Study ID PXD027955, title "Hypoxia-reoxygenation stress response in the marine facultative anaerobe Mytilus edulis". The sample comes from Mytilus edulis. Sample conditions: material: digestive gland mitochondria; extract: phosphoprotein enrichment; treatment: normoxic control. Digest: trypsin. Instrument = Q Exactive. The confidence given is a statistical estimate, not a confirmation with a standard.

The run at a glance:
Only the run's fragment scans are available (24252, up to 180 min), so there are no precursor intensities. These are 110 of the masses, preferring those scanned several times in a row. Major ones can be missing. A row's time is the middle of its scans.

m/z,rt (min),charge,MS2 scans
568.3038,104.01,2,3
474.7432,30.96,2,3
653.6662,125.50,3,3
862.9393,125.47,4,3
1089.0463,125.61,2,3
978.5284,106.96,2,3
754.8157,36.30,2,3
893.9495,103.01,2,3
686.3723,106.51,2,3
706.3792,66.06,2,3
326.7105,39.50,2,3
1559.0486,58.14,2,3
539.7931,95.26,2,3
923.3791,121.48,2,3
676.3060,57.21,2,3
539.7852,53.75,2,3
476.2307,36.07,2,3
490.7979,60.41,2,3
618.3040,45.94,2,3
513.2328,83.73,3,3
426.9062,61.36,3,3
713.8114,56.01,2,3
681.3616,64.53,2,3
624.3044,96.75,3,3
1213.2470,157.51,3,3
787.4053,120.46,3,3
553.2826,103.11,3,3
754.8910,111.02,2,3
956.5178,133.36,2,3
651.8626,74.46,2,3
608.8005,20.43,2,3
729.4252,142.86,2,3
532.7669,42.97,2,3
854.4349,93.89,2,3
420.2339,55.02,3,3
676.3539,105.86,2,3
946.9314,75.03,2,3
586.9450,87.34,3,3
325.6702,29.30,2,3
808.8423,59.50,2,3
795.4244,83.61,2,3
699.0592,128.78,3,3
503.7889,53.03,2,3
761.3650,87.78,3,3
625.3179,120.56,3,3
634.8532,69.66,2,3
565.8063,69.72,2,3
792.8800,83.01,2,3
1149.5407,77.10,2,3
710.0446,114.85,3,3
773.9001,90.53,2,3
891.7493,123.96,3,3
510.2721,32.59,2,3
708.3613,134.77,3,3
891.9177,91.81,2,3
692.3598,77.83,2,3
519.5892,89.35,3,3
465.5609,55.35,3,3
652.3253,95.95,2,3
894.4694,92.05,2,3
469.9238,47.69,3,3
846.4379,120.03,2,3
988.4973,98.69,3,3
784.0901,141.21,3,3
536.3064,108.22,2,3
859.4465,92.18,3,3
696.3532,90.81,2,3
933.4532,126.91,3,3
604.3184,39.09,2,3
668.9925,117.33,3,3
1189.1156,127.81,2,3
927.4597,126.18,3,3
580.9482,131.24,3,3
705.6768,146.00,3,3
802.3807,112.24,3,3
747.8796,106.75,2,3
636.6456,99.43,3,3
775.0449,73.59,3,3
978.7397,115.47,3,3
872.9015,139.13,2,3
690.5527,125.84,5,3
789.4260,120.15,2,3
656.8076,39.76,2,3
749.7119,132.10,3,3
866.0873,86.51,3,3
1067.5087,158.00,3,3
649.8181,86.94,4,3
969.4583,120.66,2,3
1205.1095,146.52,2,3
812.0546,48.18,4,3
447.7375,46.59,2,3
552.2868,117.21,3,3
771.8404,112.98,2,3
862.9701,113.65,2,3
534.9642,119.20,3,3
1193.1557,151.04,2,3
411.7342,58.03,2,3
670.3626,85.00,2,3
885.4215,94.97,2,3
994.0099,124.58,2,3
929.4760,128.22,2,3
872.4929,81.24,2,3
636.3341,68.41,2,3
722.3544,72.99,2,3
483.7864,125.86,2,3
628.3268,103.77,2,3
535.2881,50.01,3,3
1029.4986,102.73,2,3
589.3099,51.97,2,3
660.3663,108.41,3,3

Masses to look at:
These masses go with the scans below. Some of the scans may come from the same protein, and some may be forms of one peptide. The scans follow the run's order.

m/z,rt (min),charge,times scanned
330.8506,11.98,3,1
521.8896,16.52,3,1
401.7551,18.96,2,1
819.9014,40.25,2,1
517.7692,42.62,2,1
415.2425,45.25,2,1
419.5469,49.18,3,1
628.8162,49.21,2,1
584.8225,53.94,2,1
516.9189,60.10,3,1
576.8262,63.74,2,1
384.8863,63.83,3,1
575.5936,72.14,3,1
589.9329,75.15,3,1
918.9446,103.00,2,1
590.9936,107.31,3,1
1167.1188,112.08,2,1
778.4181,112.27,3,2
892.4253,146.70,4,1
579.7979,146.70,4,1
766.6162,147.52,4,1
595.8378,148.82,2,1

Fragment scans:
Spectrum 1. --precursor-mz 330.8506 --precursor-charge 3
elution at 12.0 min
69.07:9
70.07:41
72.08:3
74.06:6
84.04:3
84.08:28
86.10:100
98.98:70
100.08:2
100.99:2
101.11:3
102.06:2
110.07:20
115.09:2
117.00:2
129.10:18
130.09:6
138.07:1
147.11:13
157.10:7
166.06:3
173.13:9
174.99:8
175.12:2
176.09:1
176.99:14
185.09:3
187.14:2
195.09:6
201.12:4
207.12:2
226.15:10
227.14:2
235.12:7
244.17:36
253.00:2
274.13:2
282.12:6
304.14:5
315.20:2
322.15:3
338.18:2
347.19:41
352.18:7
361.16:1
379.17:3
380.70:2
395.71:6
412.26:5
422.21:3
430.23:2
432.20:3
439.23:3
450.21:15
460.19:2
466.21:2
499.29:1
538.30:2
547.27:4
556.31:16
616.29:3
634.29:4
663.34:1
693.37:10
Top hit: ISPHGSPAPK
Estimated confidence: very high, 99%
Competing matches: none
Explained peaks: immonium P 70.07 | y1(2+) 74.06 | immonium K-NH3 84.08 | immonium L/I 86.10 | immonium K 101.11 | immonium H 110.07 | y1-H2O 129.10 | y1-NH3 130.09 | y1 147.11 | int. SP-CO 157.10 | a2 173.13 | int. SP 185.09 | int. HG 195.09 | b2 201.12 | int. PH-CO 207.12 | y2-H2O 226.15 | y2-NH3 227.14 | int. PH 235.12 | y2 244.17 | int. HGS 282.12 | int. SPH-H2O 304.14 | y3 315.20 | int. SPH 322.15 | y7-H2O(2+) 338.18 | y7(2+) 347.19 | int. SPHG 379.17 | y8(2+) 395.71 | y4 412.26 | y9-H2O(2+) 430.23 | y9(2+) 439.23 | y5 499.29 | y6-H2O 538.30 | int. PHGSPA 547.27 | y6 556.31 | y7 693.37

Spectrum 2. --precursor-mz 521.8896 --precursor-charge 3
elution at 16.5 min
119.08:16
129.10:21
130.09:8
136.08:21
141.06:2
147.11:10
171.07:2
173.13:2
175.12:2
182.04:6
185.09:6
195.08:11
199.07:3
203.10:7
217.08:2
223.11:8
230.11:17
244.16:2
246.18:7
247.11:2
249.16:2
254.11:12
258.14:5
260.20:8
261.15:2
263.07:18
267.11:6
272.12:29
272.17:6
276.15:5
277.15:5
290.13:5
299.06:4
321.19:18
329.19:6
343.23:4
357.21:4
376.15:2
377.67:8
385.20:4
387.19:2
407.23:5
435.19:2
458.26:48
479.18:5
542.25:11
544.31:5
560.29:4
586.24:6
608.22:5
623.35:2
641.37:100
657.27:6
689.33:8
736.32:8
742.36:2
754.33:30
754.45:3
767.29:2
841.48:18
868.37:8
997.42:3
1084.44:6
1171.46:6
Top hit: TQYSSENPDHEEK
Estimated confidence: very high, 99%
Competing matches: none
Explained peaks: y1-H2O 129.10 | y1-NH3 130.09 | immonium Y 136.08 | y1 147.11 | y3(2+) 203.10 | b2 230.11 | y2-H2O 258.14 | y2 276.15 | b3-NH3 376.15 | y6(2+) 377.67 | y3-H2O 387.19 | int. PDHE 479.18 | y4 542.25 | y10(2+) 586.24 | y5 657.27 | y6-H2O 736.32 | y6 754.33 | y7 868.37 | y8 997.42 | y9 1084.44

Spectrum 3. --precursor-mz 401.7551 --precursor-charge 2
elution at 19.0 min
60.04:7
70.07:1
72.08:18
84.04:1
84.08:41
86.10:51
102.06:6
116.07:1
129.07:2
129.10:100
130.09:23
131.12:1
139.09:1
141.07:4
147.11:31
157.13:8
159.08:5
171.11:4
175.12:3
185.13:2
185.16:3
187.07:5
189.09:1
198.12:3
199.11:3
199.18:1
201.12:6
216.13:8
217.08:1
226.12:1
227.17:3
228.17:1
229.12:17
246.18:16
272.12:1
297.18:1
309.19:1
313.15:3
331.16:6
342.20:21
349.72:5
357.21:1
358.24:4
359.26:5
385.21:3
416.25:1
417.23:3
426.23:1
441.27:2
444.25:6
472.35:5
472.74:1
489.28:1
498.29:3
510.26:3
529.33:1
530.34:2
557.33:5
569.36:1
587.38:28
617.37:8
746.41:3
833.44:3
Top hit: SKDLLVK
Estimated confidence: very high, 98%
Competing matches: none
Explained peaks: a1 60.04 | immonium V 72.08 | immonium K-NH3 84.08 | immonium L/I 86.10 | y1-H2O 129.10 | y1-NH3 130.09 | y1 147.11 | b2-H2O 198.12 | b2-NH3 199.11 | int. LL-CO 199.18 | int. DL-CO 201.12 | b2 216.13 | int. LL 227.17 | y2-H2O 228.17 | int. DL 229.12 | y2 246.18 | b3-H2O 313.15 | b3 331.16 | int. DLL 342.20 | y6-NH3(2+) 349.72 | int. KDL 357.21 | y6(2+) 358.24 | y3 359.26 | a4 416.25 | b4-H2O 426.23 | int. DLLV 441.27 | b4 444.25 | y4 472.35 | a5 529.33 | b5 557.33 | y5-H2O 569.36 | y5 587.38
Apparently also in the isolation window: LAGESESNLRK, 3+, precursor 401.88. Ions: b2 185.13 | y4 530.34 | y5 617.37 | y6 746.41 | y7 833.44

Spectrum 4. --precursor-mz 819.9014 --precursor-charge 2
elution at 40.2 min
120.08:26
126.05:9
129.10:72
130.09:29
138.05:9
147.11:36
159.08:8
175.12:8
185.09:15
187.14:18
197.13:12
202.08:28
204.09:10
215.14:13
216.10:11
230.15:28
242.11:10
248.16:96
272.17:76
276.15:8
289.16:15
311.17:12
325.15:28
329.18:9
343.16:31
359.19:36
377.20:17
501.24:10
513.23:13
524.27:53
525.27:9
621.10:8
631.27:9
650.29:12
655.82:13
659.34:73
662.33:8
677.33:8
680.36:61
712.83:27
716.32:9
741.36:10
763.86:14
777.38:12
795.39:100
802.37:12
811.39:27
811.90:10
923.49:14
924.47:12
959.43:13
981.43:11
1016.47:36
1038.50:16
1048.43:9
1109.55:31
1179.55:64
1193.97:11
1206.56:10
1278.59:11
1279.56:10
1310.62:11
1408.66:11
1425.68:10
Top hit: LTNSNADKN[Deamidated]GVFETK
Estimated confidence: very high, 99%
Competing matches: none
Explained peaks: immonium F 120.08 | y1-H2O 129.10 | y1-NH3 130.09 | y1 147.11 | a2 187.14 | b2-H2O 197.13 | int. NS 202.08 | b2 215.14 | int. TN 216.10 | y2-H2O 230.15 | y2 248.16 | b3-H2O 311.17 | b3 329.18 | y3-H2O 359.19 | y3 377.20 | b5-NH3 513.23 | y4 524.27 | y12(2+) 655.82 | y6 680.36 | y13(2+) 712.83 | b7 716.32 | y7-H2O 777.38 | y7 795.39 | prec-NH3(2+) 811.39 | y8 923.49 | b9 959.43 | b10 1016.47 | y9 1038.50 | y10 1109.55 | y11-NH3 1206.56 | y12 1310.62

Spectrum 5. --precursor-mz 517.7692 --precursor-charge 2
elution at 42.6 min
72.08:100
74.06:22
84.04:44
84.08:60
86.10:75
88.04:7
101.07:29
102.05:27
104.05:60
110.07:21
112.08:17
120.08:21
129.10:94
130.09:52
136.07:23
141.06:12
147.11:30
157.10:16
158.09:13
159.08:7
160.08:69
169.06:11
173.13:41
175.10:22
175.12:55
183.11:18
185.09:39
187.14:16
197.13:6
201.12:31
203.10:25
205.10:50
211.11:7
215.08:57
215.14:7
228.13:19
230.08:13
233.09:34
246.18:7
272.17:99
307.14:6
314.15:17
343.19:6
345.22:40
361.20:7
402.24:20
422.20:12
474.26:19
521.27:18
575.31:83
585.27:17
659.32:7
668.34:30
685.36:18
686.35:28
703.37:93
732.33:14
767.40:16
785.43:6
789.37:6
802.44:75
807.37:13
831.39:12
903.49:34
Top hit: MTVQTEGIR
Estimated confidence: very high, 99%
Competing matches: none
Explained peaks: immonium V 72.08 | immonium T 74.06 | immonium E-H2O 84.04 | immonium L/I 86.10 | immonium Q 101.07 | immonium E 102.05 | immonium M 104.05 | y1-NH3 158.09 | int. TV-CO 173.13 | y1 175.12 | int. TV-H2O 183.11 | int. TV 201.12 | a2 205.10 | b2-H2O 215.08 | int. VQ 228.13 | b2 233.09 | b3-H2O 314.15 | y6-H2O(2+) 343.19 | y3 345.22 | y4 474.26 | y5 575.31 | y6-H2O 685.36 | y6-NH3 686.35 | y6 703.37 | y7 802.44 | y8 903.49

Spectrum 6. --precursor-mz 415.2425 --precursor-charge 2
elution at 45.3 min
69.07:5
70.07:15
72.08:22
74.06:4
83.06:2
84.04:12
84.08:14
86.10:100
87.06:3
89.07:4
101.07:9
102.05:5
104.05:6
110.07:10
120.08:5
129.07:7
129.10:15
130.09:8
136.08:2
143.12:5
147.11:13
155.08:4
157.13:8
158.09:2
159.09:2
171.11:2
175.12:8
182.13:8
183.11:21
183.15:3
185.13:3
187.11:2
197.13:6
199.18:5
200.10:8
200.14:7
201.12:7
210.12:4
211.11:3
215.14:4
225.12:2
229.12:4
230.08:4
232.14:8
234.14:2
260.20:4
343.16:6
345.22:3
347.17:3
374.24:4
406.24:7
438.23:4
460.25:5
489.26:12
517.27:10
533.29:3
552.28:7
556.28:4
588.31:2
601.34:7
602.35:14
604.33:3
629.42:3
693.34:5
Top hit: QVLDNIK
Estimated confidence: very high, 99%
Competing matches: none
Explained peaks: immonium V 72.08 | immonium Q-NH3 84.04 | immonium K-NH3 84.08 | immonium L/I 86.10 | immonium N 87.06 | a1 101.07 | y1-H2O 129.10 | y1-NH3 130.09 | y1 147.11 | a2 200.14 | int. LD-CO 201.12 | b2-H2O 210.12 | b2-NH3 211.11 | int. LD 229.12 | int. DN 230.08 | y2 260.20 | int. LDN 343.16 | y3 374.24 | prec-H2O(2+) 406.24 | b4-H2O 438.23 | y4 489.26 | b5-H2O 552.28 | y5 602.35

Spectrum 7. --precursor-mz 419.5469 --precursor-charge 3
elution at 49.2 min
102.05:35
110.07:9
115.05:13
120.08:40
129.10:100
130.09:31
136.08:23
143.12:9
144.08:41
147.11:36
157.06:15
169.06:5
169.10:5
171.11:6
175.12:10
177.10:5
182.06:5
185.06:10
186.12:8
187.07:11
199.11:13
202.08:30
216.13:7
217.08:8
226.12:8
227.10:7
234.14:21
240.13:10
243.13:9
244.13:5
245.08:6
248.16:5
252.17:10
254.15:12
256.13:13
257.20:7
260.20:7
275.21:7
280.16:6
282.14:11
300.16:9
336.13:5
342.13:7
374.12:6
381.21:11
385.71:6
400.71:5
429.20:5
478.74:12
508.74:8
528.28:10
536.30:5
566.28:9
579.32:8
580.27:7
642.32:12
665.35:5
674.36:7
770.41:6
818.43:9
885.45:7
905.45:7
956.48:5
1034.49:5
Top hit: SNVADKNFFSK
Estimated confidence: very high, 99%
Competing matches: none
Explained peaks: immonium F 120.08 | y1-H2O 129.10 | y1-NH3 130.09 | y1 147.11 | b2-NH3 185.06 | b2 202.08 | y2-H2O 216.13 | y2 234.14 | y4-NH3(2+) 256.13 | y3 381.21 | y6(2+) 385.71 | y8(2+) 478.74 | y4 528.28 | y5 642.32 | y6 770.41 | y7 885.45 | y8 956.48

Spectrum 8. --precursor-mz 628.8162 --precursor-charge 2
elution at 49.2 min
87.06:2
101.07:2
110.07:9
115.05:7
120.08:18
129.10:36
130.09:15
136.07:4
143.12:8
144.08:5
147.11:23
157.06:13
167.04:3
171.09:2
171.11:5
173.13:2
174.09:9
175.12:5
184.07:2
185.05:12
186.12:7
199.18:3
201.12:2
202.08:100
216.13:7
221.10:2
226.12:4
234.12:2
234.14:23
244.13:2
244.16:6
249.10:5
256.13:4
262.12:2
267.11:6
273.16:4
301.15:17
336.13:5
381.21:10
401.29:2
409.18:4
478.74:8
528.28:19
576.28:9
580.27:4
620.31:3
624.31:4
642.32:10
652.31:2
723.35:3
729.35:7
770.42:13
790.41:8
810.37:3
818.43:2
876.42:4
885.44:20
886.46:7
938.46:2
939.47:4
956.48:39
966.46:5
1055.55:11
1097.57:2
The same neutral mass as scan 7, in a different charge state and at about the same time. Recurring here: that scan's y2, y3, y4, y5, y6, y7, y8 and y8(2+).
Top hit: SNVADKNFFSK
Estimated confidence: very high, 99%
Competing matches: none
Explained peaks: immonium N 87.06 | immonium F 120.08 | y1-H2O 129.10 | y1-NH3 130.09 | int. VA-CO 143.12 | y1 147.11 | int. VA 171.11 | a2 174.09 | b2-H2O 184.07 | b2-NH3 185.05 | b2 202.08 | y2-H2O 216.13 | int. NF-CO 234.12 | y2 234.14 | int. DK 244.13 | int. NF 262.12 | a3 273.16 | b3 301.15 | y3 381.21 | int. NFF 409.18 | y8(2+) 478.74 | y4 528.28 | prec-NH3(2+) 620.31 | y5-H2O 624.31 | y5 642.32 | b7 729.35 | y6 770.42 | b8 876.42 | y7 885.44 | y8-H2O 938.46 | y8 956.48 | y9 1055.55

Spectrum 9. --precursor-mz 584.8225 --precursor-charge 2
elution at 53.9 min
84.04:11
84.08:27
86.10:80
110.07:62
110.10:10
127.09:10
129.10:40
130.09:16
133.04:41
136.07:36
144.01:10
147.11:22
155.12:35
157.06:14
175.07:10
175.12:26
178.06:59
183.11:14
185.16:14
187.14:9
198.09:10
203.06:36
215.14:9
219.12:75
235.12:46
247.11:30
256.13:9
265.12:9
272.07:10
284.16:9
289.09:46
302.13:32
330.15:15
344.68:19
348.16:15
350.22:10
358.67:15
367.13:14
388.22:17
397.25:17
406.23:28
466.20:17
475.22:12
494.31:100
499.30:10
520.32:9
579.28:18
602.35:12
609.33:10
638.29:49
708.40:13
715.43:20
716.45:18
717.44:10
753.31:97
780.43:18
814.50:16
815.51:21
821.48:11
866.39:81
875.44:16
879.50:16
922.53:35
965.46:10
Top hit: M[Oxidation]VTIVDPHLK
Estimated confidence: very high, 99%
Competing matches: none
Explained peaks: immonium K-NH3 84.08 | immonium L/I 86.10 | immonium H 110.07 | y1-H2O 129.10 | y1-NH3 130.09 | y1 147.11 | b2-CH4SO 183.11 | a2 219.12 | b2 247.11 | b3-CH4SO 284.16 | b3-H2O 330.15 | b3 348.16 | y3 397.25 | y4 494.31 | y5 609.33 | y6 708.40 | y7 821.48 | y8 922.53

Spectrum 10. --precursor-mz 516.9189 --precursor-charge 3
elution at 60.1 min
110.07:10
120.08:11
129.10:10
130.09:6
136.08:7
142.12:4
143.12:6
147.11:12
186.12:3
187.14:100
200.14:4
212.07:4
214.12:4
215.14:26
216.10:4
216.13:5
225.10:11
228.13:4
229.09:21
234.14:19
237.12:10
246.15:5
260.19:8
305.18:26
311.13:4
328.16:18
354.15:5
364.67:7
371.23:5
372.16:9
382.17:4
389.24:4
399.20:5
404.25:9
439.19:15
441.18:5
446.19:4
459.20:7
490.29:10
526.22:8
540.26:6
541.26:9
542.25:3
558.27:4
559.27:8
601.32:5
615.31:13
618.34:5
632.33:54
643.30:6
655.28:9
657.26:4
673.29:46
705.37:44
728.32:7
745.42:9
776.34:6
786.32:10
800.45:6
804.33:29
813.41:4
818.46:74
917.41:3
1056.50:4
Top hit: FSHSVDMINNVASK
Estimated confidence: very high, 99%
Competing matches: none
Explained peaks: immonium H 110.07 | immonium F 120.08 | y1-H2O 129.10 | y1-NH3 130.09 | y1 147.11 | y2-H2O 216.13 | y2 234.14 | y3 305.18 | int. NNV 328.16 | b3 372.16 | int. NNVA 399.20 | y4 404.25 | int. HSVD 439.19 | b4-H2O 441.18 | b4 459.20 | b5-H2O 540.26 | b5 558.27 | y6-NH3 615.31 | y6 632.33 | b6-H2O 655.28 | b6 673.29 | y7 745.42 | a7 776.34 | b7-H2O 786.32 | b7 804.33 | b8 917.41

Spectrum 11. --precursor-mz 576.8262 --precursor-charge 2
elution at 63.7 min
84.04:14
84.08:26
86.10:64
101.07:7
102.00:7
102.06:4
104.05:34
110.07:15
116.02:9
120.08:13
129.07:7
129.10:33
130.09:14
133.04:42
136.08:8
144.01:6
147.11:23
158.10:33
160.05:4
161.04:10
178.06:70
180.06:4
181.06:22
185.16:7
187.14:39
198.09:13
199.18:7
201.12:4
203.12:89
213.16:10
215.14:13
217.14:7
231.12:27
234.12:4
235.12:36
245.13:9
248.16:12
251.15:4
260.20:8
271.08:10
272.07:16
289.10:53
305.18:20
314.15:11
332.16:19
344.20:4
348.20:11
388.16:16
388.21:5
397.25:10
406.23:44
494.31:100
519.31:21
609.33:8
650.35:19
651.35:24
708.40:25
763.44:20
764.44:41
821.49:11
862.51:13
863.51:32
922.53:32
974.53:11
Compared with scan 9, the neutral mass is about 15.99 Da lighter. Shared peaks include scan 9's y1, y3, y4, y5, y6, y7 and y8. Moved by the same mass: that scan's b2 to 231.12, b3 to 332.16.
Top hit: MVTIVDPHLK
Estimated confidence: very high, 99%
Competing matches: none
Explained peaks: immonium K-NH3 84.08 | immonium L/I 86.10 | immonium M 104.05 | immonium H 110.07 | y1-H2O 129.10 | y1-NH3 130.09 | y1 147.11 | a2 203.12 | b2 231.12 | y2 260.20 | b3-H2O 314.15 | b3 332.16 | int. PHL 348.20 | y3 397.25 | y4 494.31 | y5 609.33 | y6 708.40 | y7 821.49 | y8 922.53

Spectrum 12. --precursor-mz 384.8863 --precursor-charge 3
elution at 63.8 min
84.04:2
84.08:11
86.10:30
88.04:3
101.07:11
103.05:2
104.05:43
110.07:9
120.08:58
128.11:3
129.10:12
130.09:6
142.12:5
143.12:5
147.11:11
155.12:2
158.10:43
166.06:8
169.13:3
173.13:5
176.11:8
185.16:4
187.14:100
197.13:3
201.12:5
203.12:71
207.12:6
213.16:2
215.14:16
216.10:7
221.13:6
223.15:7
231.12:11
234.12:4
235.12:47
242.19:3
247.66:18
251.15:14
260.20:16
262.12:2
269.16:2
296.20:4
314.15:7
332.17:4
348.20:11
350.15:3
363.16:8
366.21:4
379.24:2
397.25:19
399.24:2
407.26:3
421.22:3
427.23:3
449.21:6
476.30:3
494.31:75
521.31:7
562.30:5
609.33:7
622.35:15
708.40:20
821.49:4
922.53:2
Same neutral mass as scan 11, in a different charge state and at about the same time. The peaks in common include scan 11's y1, y2, y3, y4, y5, y6, y7 and y8.
Top hit: MVTIVDPHLK
Estimated confidence: very high, 99%
Competing matches: none
Explained peaks: immonium K-NH3 84.08 | immonium L/I 86.10 | immonium D 88.04 | immonium M 104.05 | immonium H 110.07 | y1-H2O 129.10 | y1-NH3 130.09 | y1 147.11 | int. VT-CO 173.13 | int. IV-CO 185.16 | int. TI-CO 187.14 | int. TI-H2O 197.13 | int. VT 201.12 | a2 203.12 | int. PH-CO 207.12 | int. IV 213.16 | int. TI 215.14 | int. HL-CO 223.15 | b2 231.12 | int. PH 235.12 | y2-H2O 242.19 | y4(2+) 247.66 | int. HL 251.15 | y2 260.20 | b3-H2O 314.15 | b3 332.17 | int. PHL 348.20 | int. DPH 350.15 | y3-H2O 379.24 | y3 397.25 | b4-H2O 427.23 | int. VDPH 449.21 | y4-H2O 476.30 | y4 494.31 | y5 609.33 | y6 708.40 | y7 821.49 | y8 922.53

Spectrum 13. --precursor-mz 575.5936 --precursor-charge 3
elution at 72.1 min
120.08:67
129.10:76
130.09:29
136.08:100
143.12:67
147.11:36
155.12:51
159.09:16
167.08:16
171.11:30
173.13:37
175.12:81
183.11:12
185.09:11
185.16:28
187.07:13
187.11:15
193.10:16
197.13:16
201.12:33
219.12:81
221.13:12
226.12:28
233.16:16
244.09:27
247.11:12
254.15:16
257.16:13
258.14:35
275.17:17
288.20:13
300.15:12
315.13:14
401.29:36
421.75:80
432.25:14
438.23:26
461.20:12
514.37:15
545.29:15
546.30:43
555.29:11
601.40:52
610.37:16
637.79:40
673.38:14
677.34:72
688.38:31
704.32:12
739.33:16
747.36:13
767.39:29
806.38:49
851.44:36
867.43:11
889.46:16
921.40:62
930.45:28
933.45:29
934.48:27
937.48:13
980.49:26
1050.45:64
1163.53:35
Top hit: M[Oxidation]VADQLEDEMNKER selected as M+1
Estimated confidence: very high, 99%
Competing matches: none
Explained peaks: y1 175.12 | b2-CH4SO 183.11 | a2 219.12 | b2 247.11 | b3-CH4SO 254.15 | int. ADQ 315.13 | y3 432.25 | y7(2+) 461.20 | y4 546.30 | y10-NH3(2+) 637.79 | y5 677.34 | y12(2+) 739.33 | y6 806.38 | y7 921.40 | y8 1050.45 | y9 1163.53

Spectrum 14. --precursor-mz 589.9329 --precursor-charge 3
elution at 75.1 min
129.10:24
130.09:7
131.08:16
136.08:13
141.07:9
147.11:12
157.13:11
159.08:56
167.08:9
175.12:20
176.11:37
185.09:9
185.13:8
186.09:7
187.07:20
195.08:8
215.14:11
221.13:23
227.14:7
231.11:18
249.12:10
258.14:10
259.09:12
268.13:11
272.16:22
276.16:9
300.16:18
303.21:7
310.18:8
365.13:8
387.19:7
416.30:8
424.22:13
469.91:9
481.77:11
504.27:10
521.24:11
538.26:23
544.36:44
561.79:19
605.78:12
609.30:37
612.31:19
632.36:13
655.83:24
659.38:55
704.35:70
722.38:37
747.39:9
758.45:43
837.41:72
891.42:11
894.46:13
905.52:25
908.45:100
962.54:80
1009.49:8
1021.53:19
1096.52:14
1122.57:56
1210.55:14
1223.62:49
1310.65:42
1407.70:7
Top hit: DAEEINSDFDKVEEK
Estimated confidence: very high, 99%
Competing matches: none
Explained peaks: y1-H2O 129.10 | y1-NH3 130.09 | y1 147.11 | a2 159.08 | b2 187.07 | y2-H2O 258.14 | y2 276.16 | y3-H2O 387.19 | y4 504.27 | y10(2+) 605.78 | y5 632.36 | y6 747.39 | y7 894.46 | y8 1009.49 | y9 1096.52 | y10 1210.55
Apparently also in the isolation window: SAIADLANNYK, 2+, precursor 590.31. Ions: b3 272.16 | y2 310.18 | y3 424.22 | y4 538.26 | y5 609.30 | y6 722.38 | y7 837.41 | y8 908.45 | y9 1021.53

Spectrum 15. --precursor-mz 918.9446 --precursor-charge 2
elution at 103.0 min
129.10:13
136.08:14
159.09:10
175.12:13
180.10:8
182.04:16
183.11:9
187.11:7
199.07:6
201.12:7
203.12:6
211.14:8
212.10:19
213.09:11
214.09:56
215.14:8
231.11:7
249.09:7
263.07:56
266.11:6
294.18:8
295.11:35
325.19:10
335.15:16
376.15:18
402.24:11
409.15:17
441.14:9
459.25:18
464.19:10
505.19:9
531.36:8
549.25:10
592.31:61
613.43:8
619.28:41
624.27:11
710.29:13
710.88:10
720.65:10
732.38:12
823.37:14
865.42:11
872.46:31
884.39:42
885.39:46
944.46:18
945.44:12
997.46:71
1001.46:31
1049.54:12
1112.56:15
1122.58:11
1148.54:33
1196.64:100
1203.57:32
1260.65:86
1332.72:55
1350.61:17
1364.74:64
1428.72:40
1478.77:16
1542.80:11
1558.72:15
Top hit: FM[Oxidation]NPAPNILIM[Oxidation]VEC[Carbamidomethyl]R
Estimated confidence: very high, 99%
Competing matches: none
Explained peaks: y1 175.12 | b2-CH4SO 231.11 | b2 295.11 | y2 335.15 | int. M[Oxidation]VE 376.15 | b3 409.15 | y3 464.19 | y5 710.29 | y6 823.37 | y7-CH4SO 872.46 | b8-NH3 884.39 | b8-NH3 isotope 885.39 | b9-NH3 997.46 | y8 1049.54 | y10-CH4SO 1196.64 | y10 1260.65 | y12 1428.72 | y13-CH4SO 1478.77

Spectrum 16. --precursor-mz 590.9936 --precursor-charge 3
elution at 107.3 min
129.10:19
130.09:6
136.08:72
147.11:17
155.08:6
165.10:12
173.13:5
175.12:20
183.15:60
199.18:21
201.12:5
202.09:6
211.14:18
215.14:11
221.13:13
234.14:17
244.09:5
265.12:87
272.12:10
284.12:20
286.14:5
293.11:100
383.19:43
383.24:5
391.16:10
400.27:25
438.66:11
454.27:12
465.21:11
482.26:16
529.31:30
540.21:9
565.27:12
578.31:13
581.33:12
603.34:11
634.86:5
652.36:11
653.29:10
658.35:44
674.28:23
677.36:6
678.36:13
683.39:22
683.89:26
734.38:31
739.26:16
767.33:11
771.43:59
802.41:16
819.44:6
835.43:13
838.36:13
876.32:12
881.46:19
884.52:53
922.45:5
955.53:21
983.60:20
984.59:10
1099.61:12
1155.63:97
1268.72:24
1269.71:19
Top hit: none found

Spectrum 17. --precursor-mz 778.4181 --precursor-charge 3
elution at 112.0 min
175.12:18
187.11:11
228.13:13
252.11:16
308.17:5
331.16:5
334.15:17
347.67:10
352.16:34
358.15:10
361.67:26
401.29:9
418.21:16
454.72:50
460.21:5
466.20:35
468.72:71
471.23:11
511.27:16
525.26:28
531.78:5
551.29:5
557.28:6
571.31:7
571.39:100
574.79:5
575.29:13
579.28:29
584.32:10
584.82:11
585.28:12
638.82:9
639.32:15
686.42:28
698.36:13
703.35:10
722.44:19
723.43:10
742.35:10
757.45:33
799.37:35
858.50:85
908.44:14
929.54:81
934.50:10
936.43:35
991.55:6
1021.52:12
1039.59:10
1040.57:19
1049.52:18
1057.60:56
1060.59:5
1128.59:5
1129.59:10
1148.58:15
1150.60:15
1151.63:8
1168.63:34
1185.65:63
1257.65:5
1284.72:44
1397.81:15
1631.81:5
Top hit: DVHNIYGHLVQQATADGLILR
Estimated confidence: very high, 99%
Competing matches: none
Explained peaks: y1 175.12 | a2 187.11 | int. NI 228.13 | int. HN 252.11 | int. GHL 308.17 | b3-H2O 334.15 | b3 352.16 | int. YGH 358.15 | y3 401.29 | b8-NH3(2+) 460.21 | b4 466.20 | b8(2+) 468.72 | int. IYGH 471.23 | b9(2+) 525.26 | a5 551.29 | y5 571.39 | b10(2+) 574.79 | b5 579.28 | y11-H2O(2+) 584.32 | y11-NH3(2+) 584.82 | b11(2+) 638.82 | y6 686.42 | b6 742.35 | y7 757.45 | b7 799.37 | y8 858.50 | a8 908.44 | y9 929.54 | b8 936.43 | y18(2+) 991.55 | a9 1021.52 | y10-H2O 1039.59 | y10-NH3 1040.57 | b9 1049.52 | y10 1057.60 | b10 1148.58 | y11-NH3 1168.63 | y11 1185.65 | y12 1284.72 | y13 1397.81

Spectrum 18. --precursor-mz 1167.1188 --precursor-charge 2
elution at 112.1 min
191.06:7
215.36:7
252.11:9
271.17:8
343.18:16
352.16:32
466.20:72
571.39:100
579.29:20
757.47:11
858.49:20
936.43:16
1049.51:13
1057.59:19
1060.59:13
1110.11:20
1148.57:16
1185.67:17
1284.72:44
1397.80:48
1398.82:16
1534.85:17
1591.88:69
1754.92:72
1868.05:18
Same neutral mass as scan 17, at another charge and at about the same time. Shared peaks include that scan's b9, b10, y5, y8, y10, y11, y12 and y13.
Top hit: DVHNIYGHLVQQATADGLILR
Estimated confidence: very high, 99%
Competing matches: none
Explained peaks: int. HN 252.11 | y2-NH3 271.17 | b3 352.16 | b4 466.20 | y5 571.39 | b5 579.29 | y8 858.49 | b8 936.43 | b9 1049.51 | y10 1057.59 | b10 1148.57 | y11 1185.67 | y12 1284.72 | y13 1397.80 | y14 1534.85 | y15 1591.88 | y16 1754.92 | y17 1868.05

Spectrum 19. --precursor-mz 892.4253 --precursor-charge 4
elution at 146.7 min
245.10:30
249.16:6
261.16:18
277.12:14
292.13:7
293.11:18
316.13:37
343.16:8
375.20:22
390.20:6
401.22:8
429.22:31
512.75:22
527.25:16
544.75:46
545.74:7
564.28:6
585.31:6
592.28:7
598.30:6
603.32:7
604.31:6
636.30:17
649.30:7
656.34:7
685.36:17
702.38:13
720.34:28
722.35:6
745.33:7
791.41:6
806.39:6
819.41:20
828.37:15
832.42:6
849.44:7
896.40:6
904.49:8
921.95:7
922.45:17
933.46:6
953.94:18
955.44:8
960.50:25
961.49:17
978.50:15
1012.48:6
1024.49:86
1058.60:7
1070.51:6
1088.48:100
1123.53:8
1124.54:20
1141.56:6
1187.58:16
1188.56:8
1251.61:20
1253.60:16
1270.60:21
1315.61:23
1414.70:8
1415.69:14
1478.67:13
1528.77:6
Top hit: LFNLDVFEYELYNPM[Oxidation]ALYGAVPVM[Dioxidation]MAHNEK
Estimated confidence: low, 45%
Competing matches: LFNLDVFEYELYNPM[Oxidation]ALYGAVPVMM[Dioxidation]AHNEK - low, 40%
The site of the modification is ambiguous.
Explained peaks, taking the likeliest candidate: int. PM[Oxidation] 245.10 | b2 261.16 | int. FE 277.12 | int. YGA 292.13 | int. EY 293.11 | int. PM[Oxidation]A 316.13 | int. NLD 343.16 | b3 375.20 | y3 390.20 | int. PM[Oxidation]AL 429.22 | y4 527.25 | y9(2+) 544.75 | b5-H2O 585.31 | int. PM[Oxidation]ALY 592.28 | y5 598.30 | b5 603.32 | y17(3+) 636.30 | y12-H2O(2+) 649.30 | b6-NH3 685.36 | b6 702.38 | b7-NH3 832.42 | b7 849.44 | y16-H2O(2+) 896.40 | y17-CH4SO(2+) 921.95 | y17(2+) 953.94 | b8-H2O 960.50 | b8 978.50 | y9 1088.48 | b9-H2O 1123.53 | b9-NH3 1124.54 | b9 1141.56 | y10 1187.58 | b10 1270.60 | y12 1315.61 | y13 1478.67

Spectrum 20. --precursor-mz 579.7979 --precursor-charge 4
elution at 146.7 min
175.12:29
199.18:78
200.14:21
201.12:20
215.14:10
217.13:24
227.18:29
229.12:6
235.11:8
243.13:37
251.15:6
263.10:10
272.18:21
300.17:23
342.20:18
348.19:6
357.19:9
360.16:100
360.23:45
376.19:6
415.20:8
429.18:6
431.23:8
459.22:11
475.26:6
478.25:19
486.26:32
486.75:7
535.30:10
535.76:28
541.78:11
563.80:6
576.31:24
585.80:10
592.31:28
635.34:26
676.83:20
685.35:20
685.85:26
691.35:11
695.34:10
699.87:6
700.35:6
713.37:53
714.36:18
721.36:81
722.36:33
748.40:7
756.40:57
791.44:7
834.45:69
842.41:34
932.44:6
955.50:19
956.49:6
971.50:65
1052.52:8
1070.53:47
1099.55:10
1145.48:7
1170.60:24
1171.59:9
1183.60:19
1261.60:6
Top hit: FDIPFDVIWLDIEHTDGKR
Estimated confidence: very high, 99%
Competing matches: none
Explained peaks: y1 175.12 | a2 235.11 | b2 263.10 | int. LDI 342.20 | y6(2+) 357.19 | int. PFD 360.16 | y3 360.23 | b3 376.19 | int. WLD 415.20 | int. PFDV 459.22 | y4 475.26 | y8(2+) 478.25 | y9(2+) 535.76 | y5 576.31 | y10(2+) 592.31 | y11-NH3(2+) 676.83 | y11(2+) 685.35 | y11(2+) isotope 685.85 | y6 713.37 | y7 842.41 | y8 955.50 | y9-H2O 1052.52 | y9 1070.53 | y10 1183.60

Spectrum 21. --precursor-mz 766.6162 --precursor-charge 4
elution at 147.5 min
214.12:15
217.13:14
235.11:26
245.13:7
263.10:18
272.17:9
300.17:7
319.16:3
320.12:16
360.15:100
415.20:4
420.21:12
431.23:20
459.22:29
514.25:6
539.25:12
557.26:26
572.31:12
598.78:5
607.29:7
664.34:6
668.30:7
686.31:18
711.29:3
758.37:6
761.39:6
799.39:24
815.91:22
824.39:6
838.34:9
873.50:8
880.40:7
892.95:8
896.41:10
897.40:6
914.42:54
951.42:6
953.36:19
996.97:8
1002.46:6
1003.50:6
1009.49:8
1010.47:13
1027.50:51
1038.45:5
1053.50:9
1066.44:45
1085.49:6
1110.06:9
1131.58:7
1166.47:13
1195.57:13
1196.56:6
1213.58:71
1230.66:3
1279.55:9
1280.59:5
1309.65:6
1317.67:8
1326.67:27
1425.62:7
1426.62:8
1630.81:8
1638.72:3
Top hit: NVDANM[Oxidation]DKFDIPFDVIWLDIEHTDGK
Estimated confidence: very high, 99%
Competing matches: none
Explained peaks: b2 214.12 | int. PF-CO 217.13 | int. FD-CO 235.11 | int. PF 245.13 | int. FD 263.10 | int. IW-CO 272.17 | int. IW 300.17 | y3 319.16 | int. PFD 360.15 | int. WLD 415.20 | y4 420.21 | int. PFDV 459.22 | y9(2+) 514.25 | y5-H2O 539.25 | y5 557.26 | int. PFDVI 572.31 | y10-NH3(2+) 598.78 | y10(2+) 607.29 | y6-H2O 668.30 | y6 686.31 | y7 799.39 | y15(2+) 892.95 | y8-H2O 896.41 | y8-NH3 897.40 | y8 914.42 | y9-H2O 1009.49 | y9-NH3 1010.47 | y9 1027.50 | b10 1166.47 | y10-H2O 1195.57 | y10-NH3 1196.56 | y10 1213.58 | b11 1279.55 | y11-NH3 1309.65 | y11 1326.67 | b14 1638.72

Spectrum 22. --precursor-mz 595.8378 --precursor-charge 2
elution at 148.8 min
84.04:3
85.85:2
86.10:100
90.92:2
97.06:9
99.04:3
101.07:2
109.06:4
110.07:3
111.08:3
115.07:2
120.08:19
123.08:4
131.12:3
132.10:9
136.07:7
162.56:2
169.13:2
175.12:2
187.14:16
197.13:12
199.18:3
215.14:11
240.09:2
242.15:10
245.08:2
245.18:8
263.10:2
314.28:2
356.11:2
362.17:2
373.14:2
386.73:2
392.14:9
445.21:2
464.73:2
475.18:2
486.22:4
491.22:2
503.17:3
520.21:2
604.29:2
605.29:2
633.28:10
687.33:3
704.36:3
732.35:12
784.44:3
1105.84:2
Top hit: LQEDFVITLL
Estimated confidence: very high, 99%
Competing matches: none
Explained peaks: immonium E-H2O 84.04 | immonium L/I 86.10 | immonium Q 101.07 | immonium F 120.08 | y1 132.10 | int. IT-CO 187.14 | int. IT-H2O 197.13 | int. IT 215.14 | b2 242.15 | int. ED 245.08 | y2 245.18 | int. DF 263.10 | int. DFV 362.17 | int. QED 373.14 | int. EDF 392.14 | b4 486.22 | a5 605.29 | b5 633.28 | a6 704.36 | b6 732.35

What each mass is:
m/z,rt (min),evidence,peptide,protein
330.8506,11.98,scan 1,ISPHGSPAPK,PIEZO1_2 (A0A8S3RFI7)
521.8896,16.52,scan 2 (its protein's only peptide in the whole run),TQYSSENPDHEEK,ELMOD (A0A8S3UUX6) (rests on one peptide)
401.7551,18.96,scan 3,SKDLLVK,Glucosidase II subunit alpha (A0A8S3QER1)
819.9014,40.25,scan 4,LTNSNADKN[Deamidated]GVFETK,Glucosidase II subunit alpha (A0A8S3QER1)
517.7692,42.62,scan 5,MTVQTEGIR,PIEZO1_2 (A0A8S3RFI7)
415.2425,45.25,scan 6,QVLDNIK,PIEZO1_2 (A0A8S3RFI7)
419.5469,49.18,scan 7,SNVADKNFFSK,Glucosidase II subunit alpha (A0A8S3QER1)
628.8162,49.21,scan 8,SNVADKNFFSK,Glucosidase II subunit alpha (A0A8S3QER1)
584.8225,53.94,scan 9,M[Oxidation]VTIVDPHLK,Glucosidase II subunit alpha (A0A8S3QER1)
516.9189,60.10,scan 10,FSHSVDMINNVASK,Glucosidase II subunit alpha (A0A8S3QER1)
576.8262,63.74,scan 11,MVTIVDPHLK,Glucosidase II subunit alpha (A0A8S3QER1)
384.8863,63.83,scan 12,MVTIVDPHLK,Glucosidase II subunit alpha (A0A8S3QER1)
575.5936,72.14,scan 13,M[Oxidation]VADQLEDEMNKER selected as M+1,PIEZO1_2 (A0A8S3RFI7)
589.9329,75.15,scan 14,DAEEINSDFDKVEEK,PIEZO1_2 (A0A8S3RFI7)
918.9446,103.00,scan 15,FM[Oxidation]NPAPNILIM[Oxidation]VEC[Carbamidomethyl]R,ATP1B (A0A8S3R2X9)
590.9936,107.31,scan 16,unlabelled,-
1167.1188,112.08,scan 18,DVHNIYGHLVQQATADGLILR,Glucosidase II subunit alpha (A0A8S3QER1)
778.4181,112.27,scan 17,DVHNIYGHLVQQATADGLILR,Glucosidase II subunit alpha (A0A8S3QER1)
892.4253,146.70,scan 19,LFNLDVFEYELYNPM[Oxidation]ALYGAVPVM[Dioxidation]MAHNEK (site uncertain),Glucosidase II subunit alpha (A0A8S3QER1)
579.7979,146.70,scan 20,FDIPFDVIWLDIEHTDGKR,Glucosidase II subunit alpha (A0A8S3QER1)
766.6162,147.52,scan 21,NVDANM[Oxidation]DKFDIPFDVIWLDIEHTDGK,Glucosidase II subunit alpha (A0A8S3QER1)
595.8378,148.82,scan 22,LQEDFVITLL,Glucosidase II subunit alpha (A0A8S3QER1)

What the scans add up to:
- Scans 1, 5, 6, 13 and 14: 5 peptides of PIEZO1_2 (MEDL_21209, A0A8S3RFI7). These scans cover residues 587-593, 741-754, 959-983 and 1315-1323 of its 1623 residues.
- Scans 3, 4, 7, 8, 9, 10, 11, 12, 17, 18, 19, 20, 21 and 22: 10 peptides of Glucosidase II subunit alpha (MEDL_10364, A0A8S3QER1). These scans cover residues 254-283, 302-312, 382-408, 417-430, 434-443, 456-462, 541-561, 831-845 and 894-903 of its 903 residues.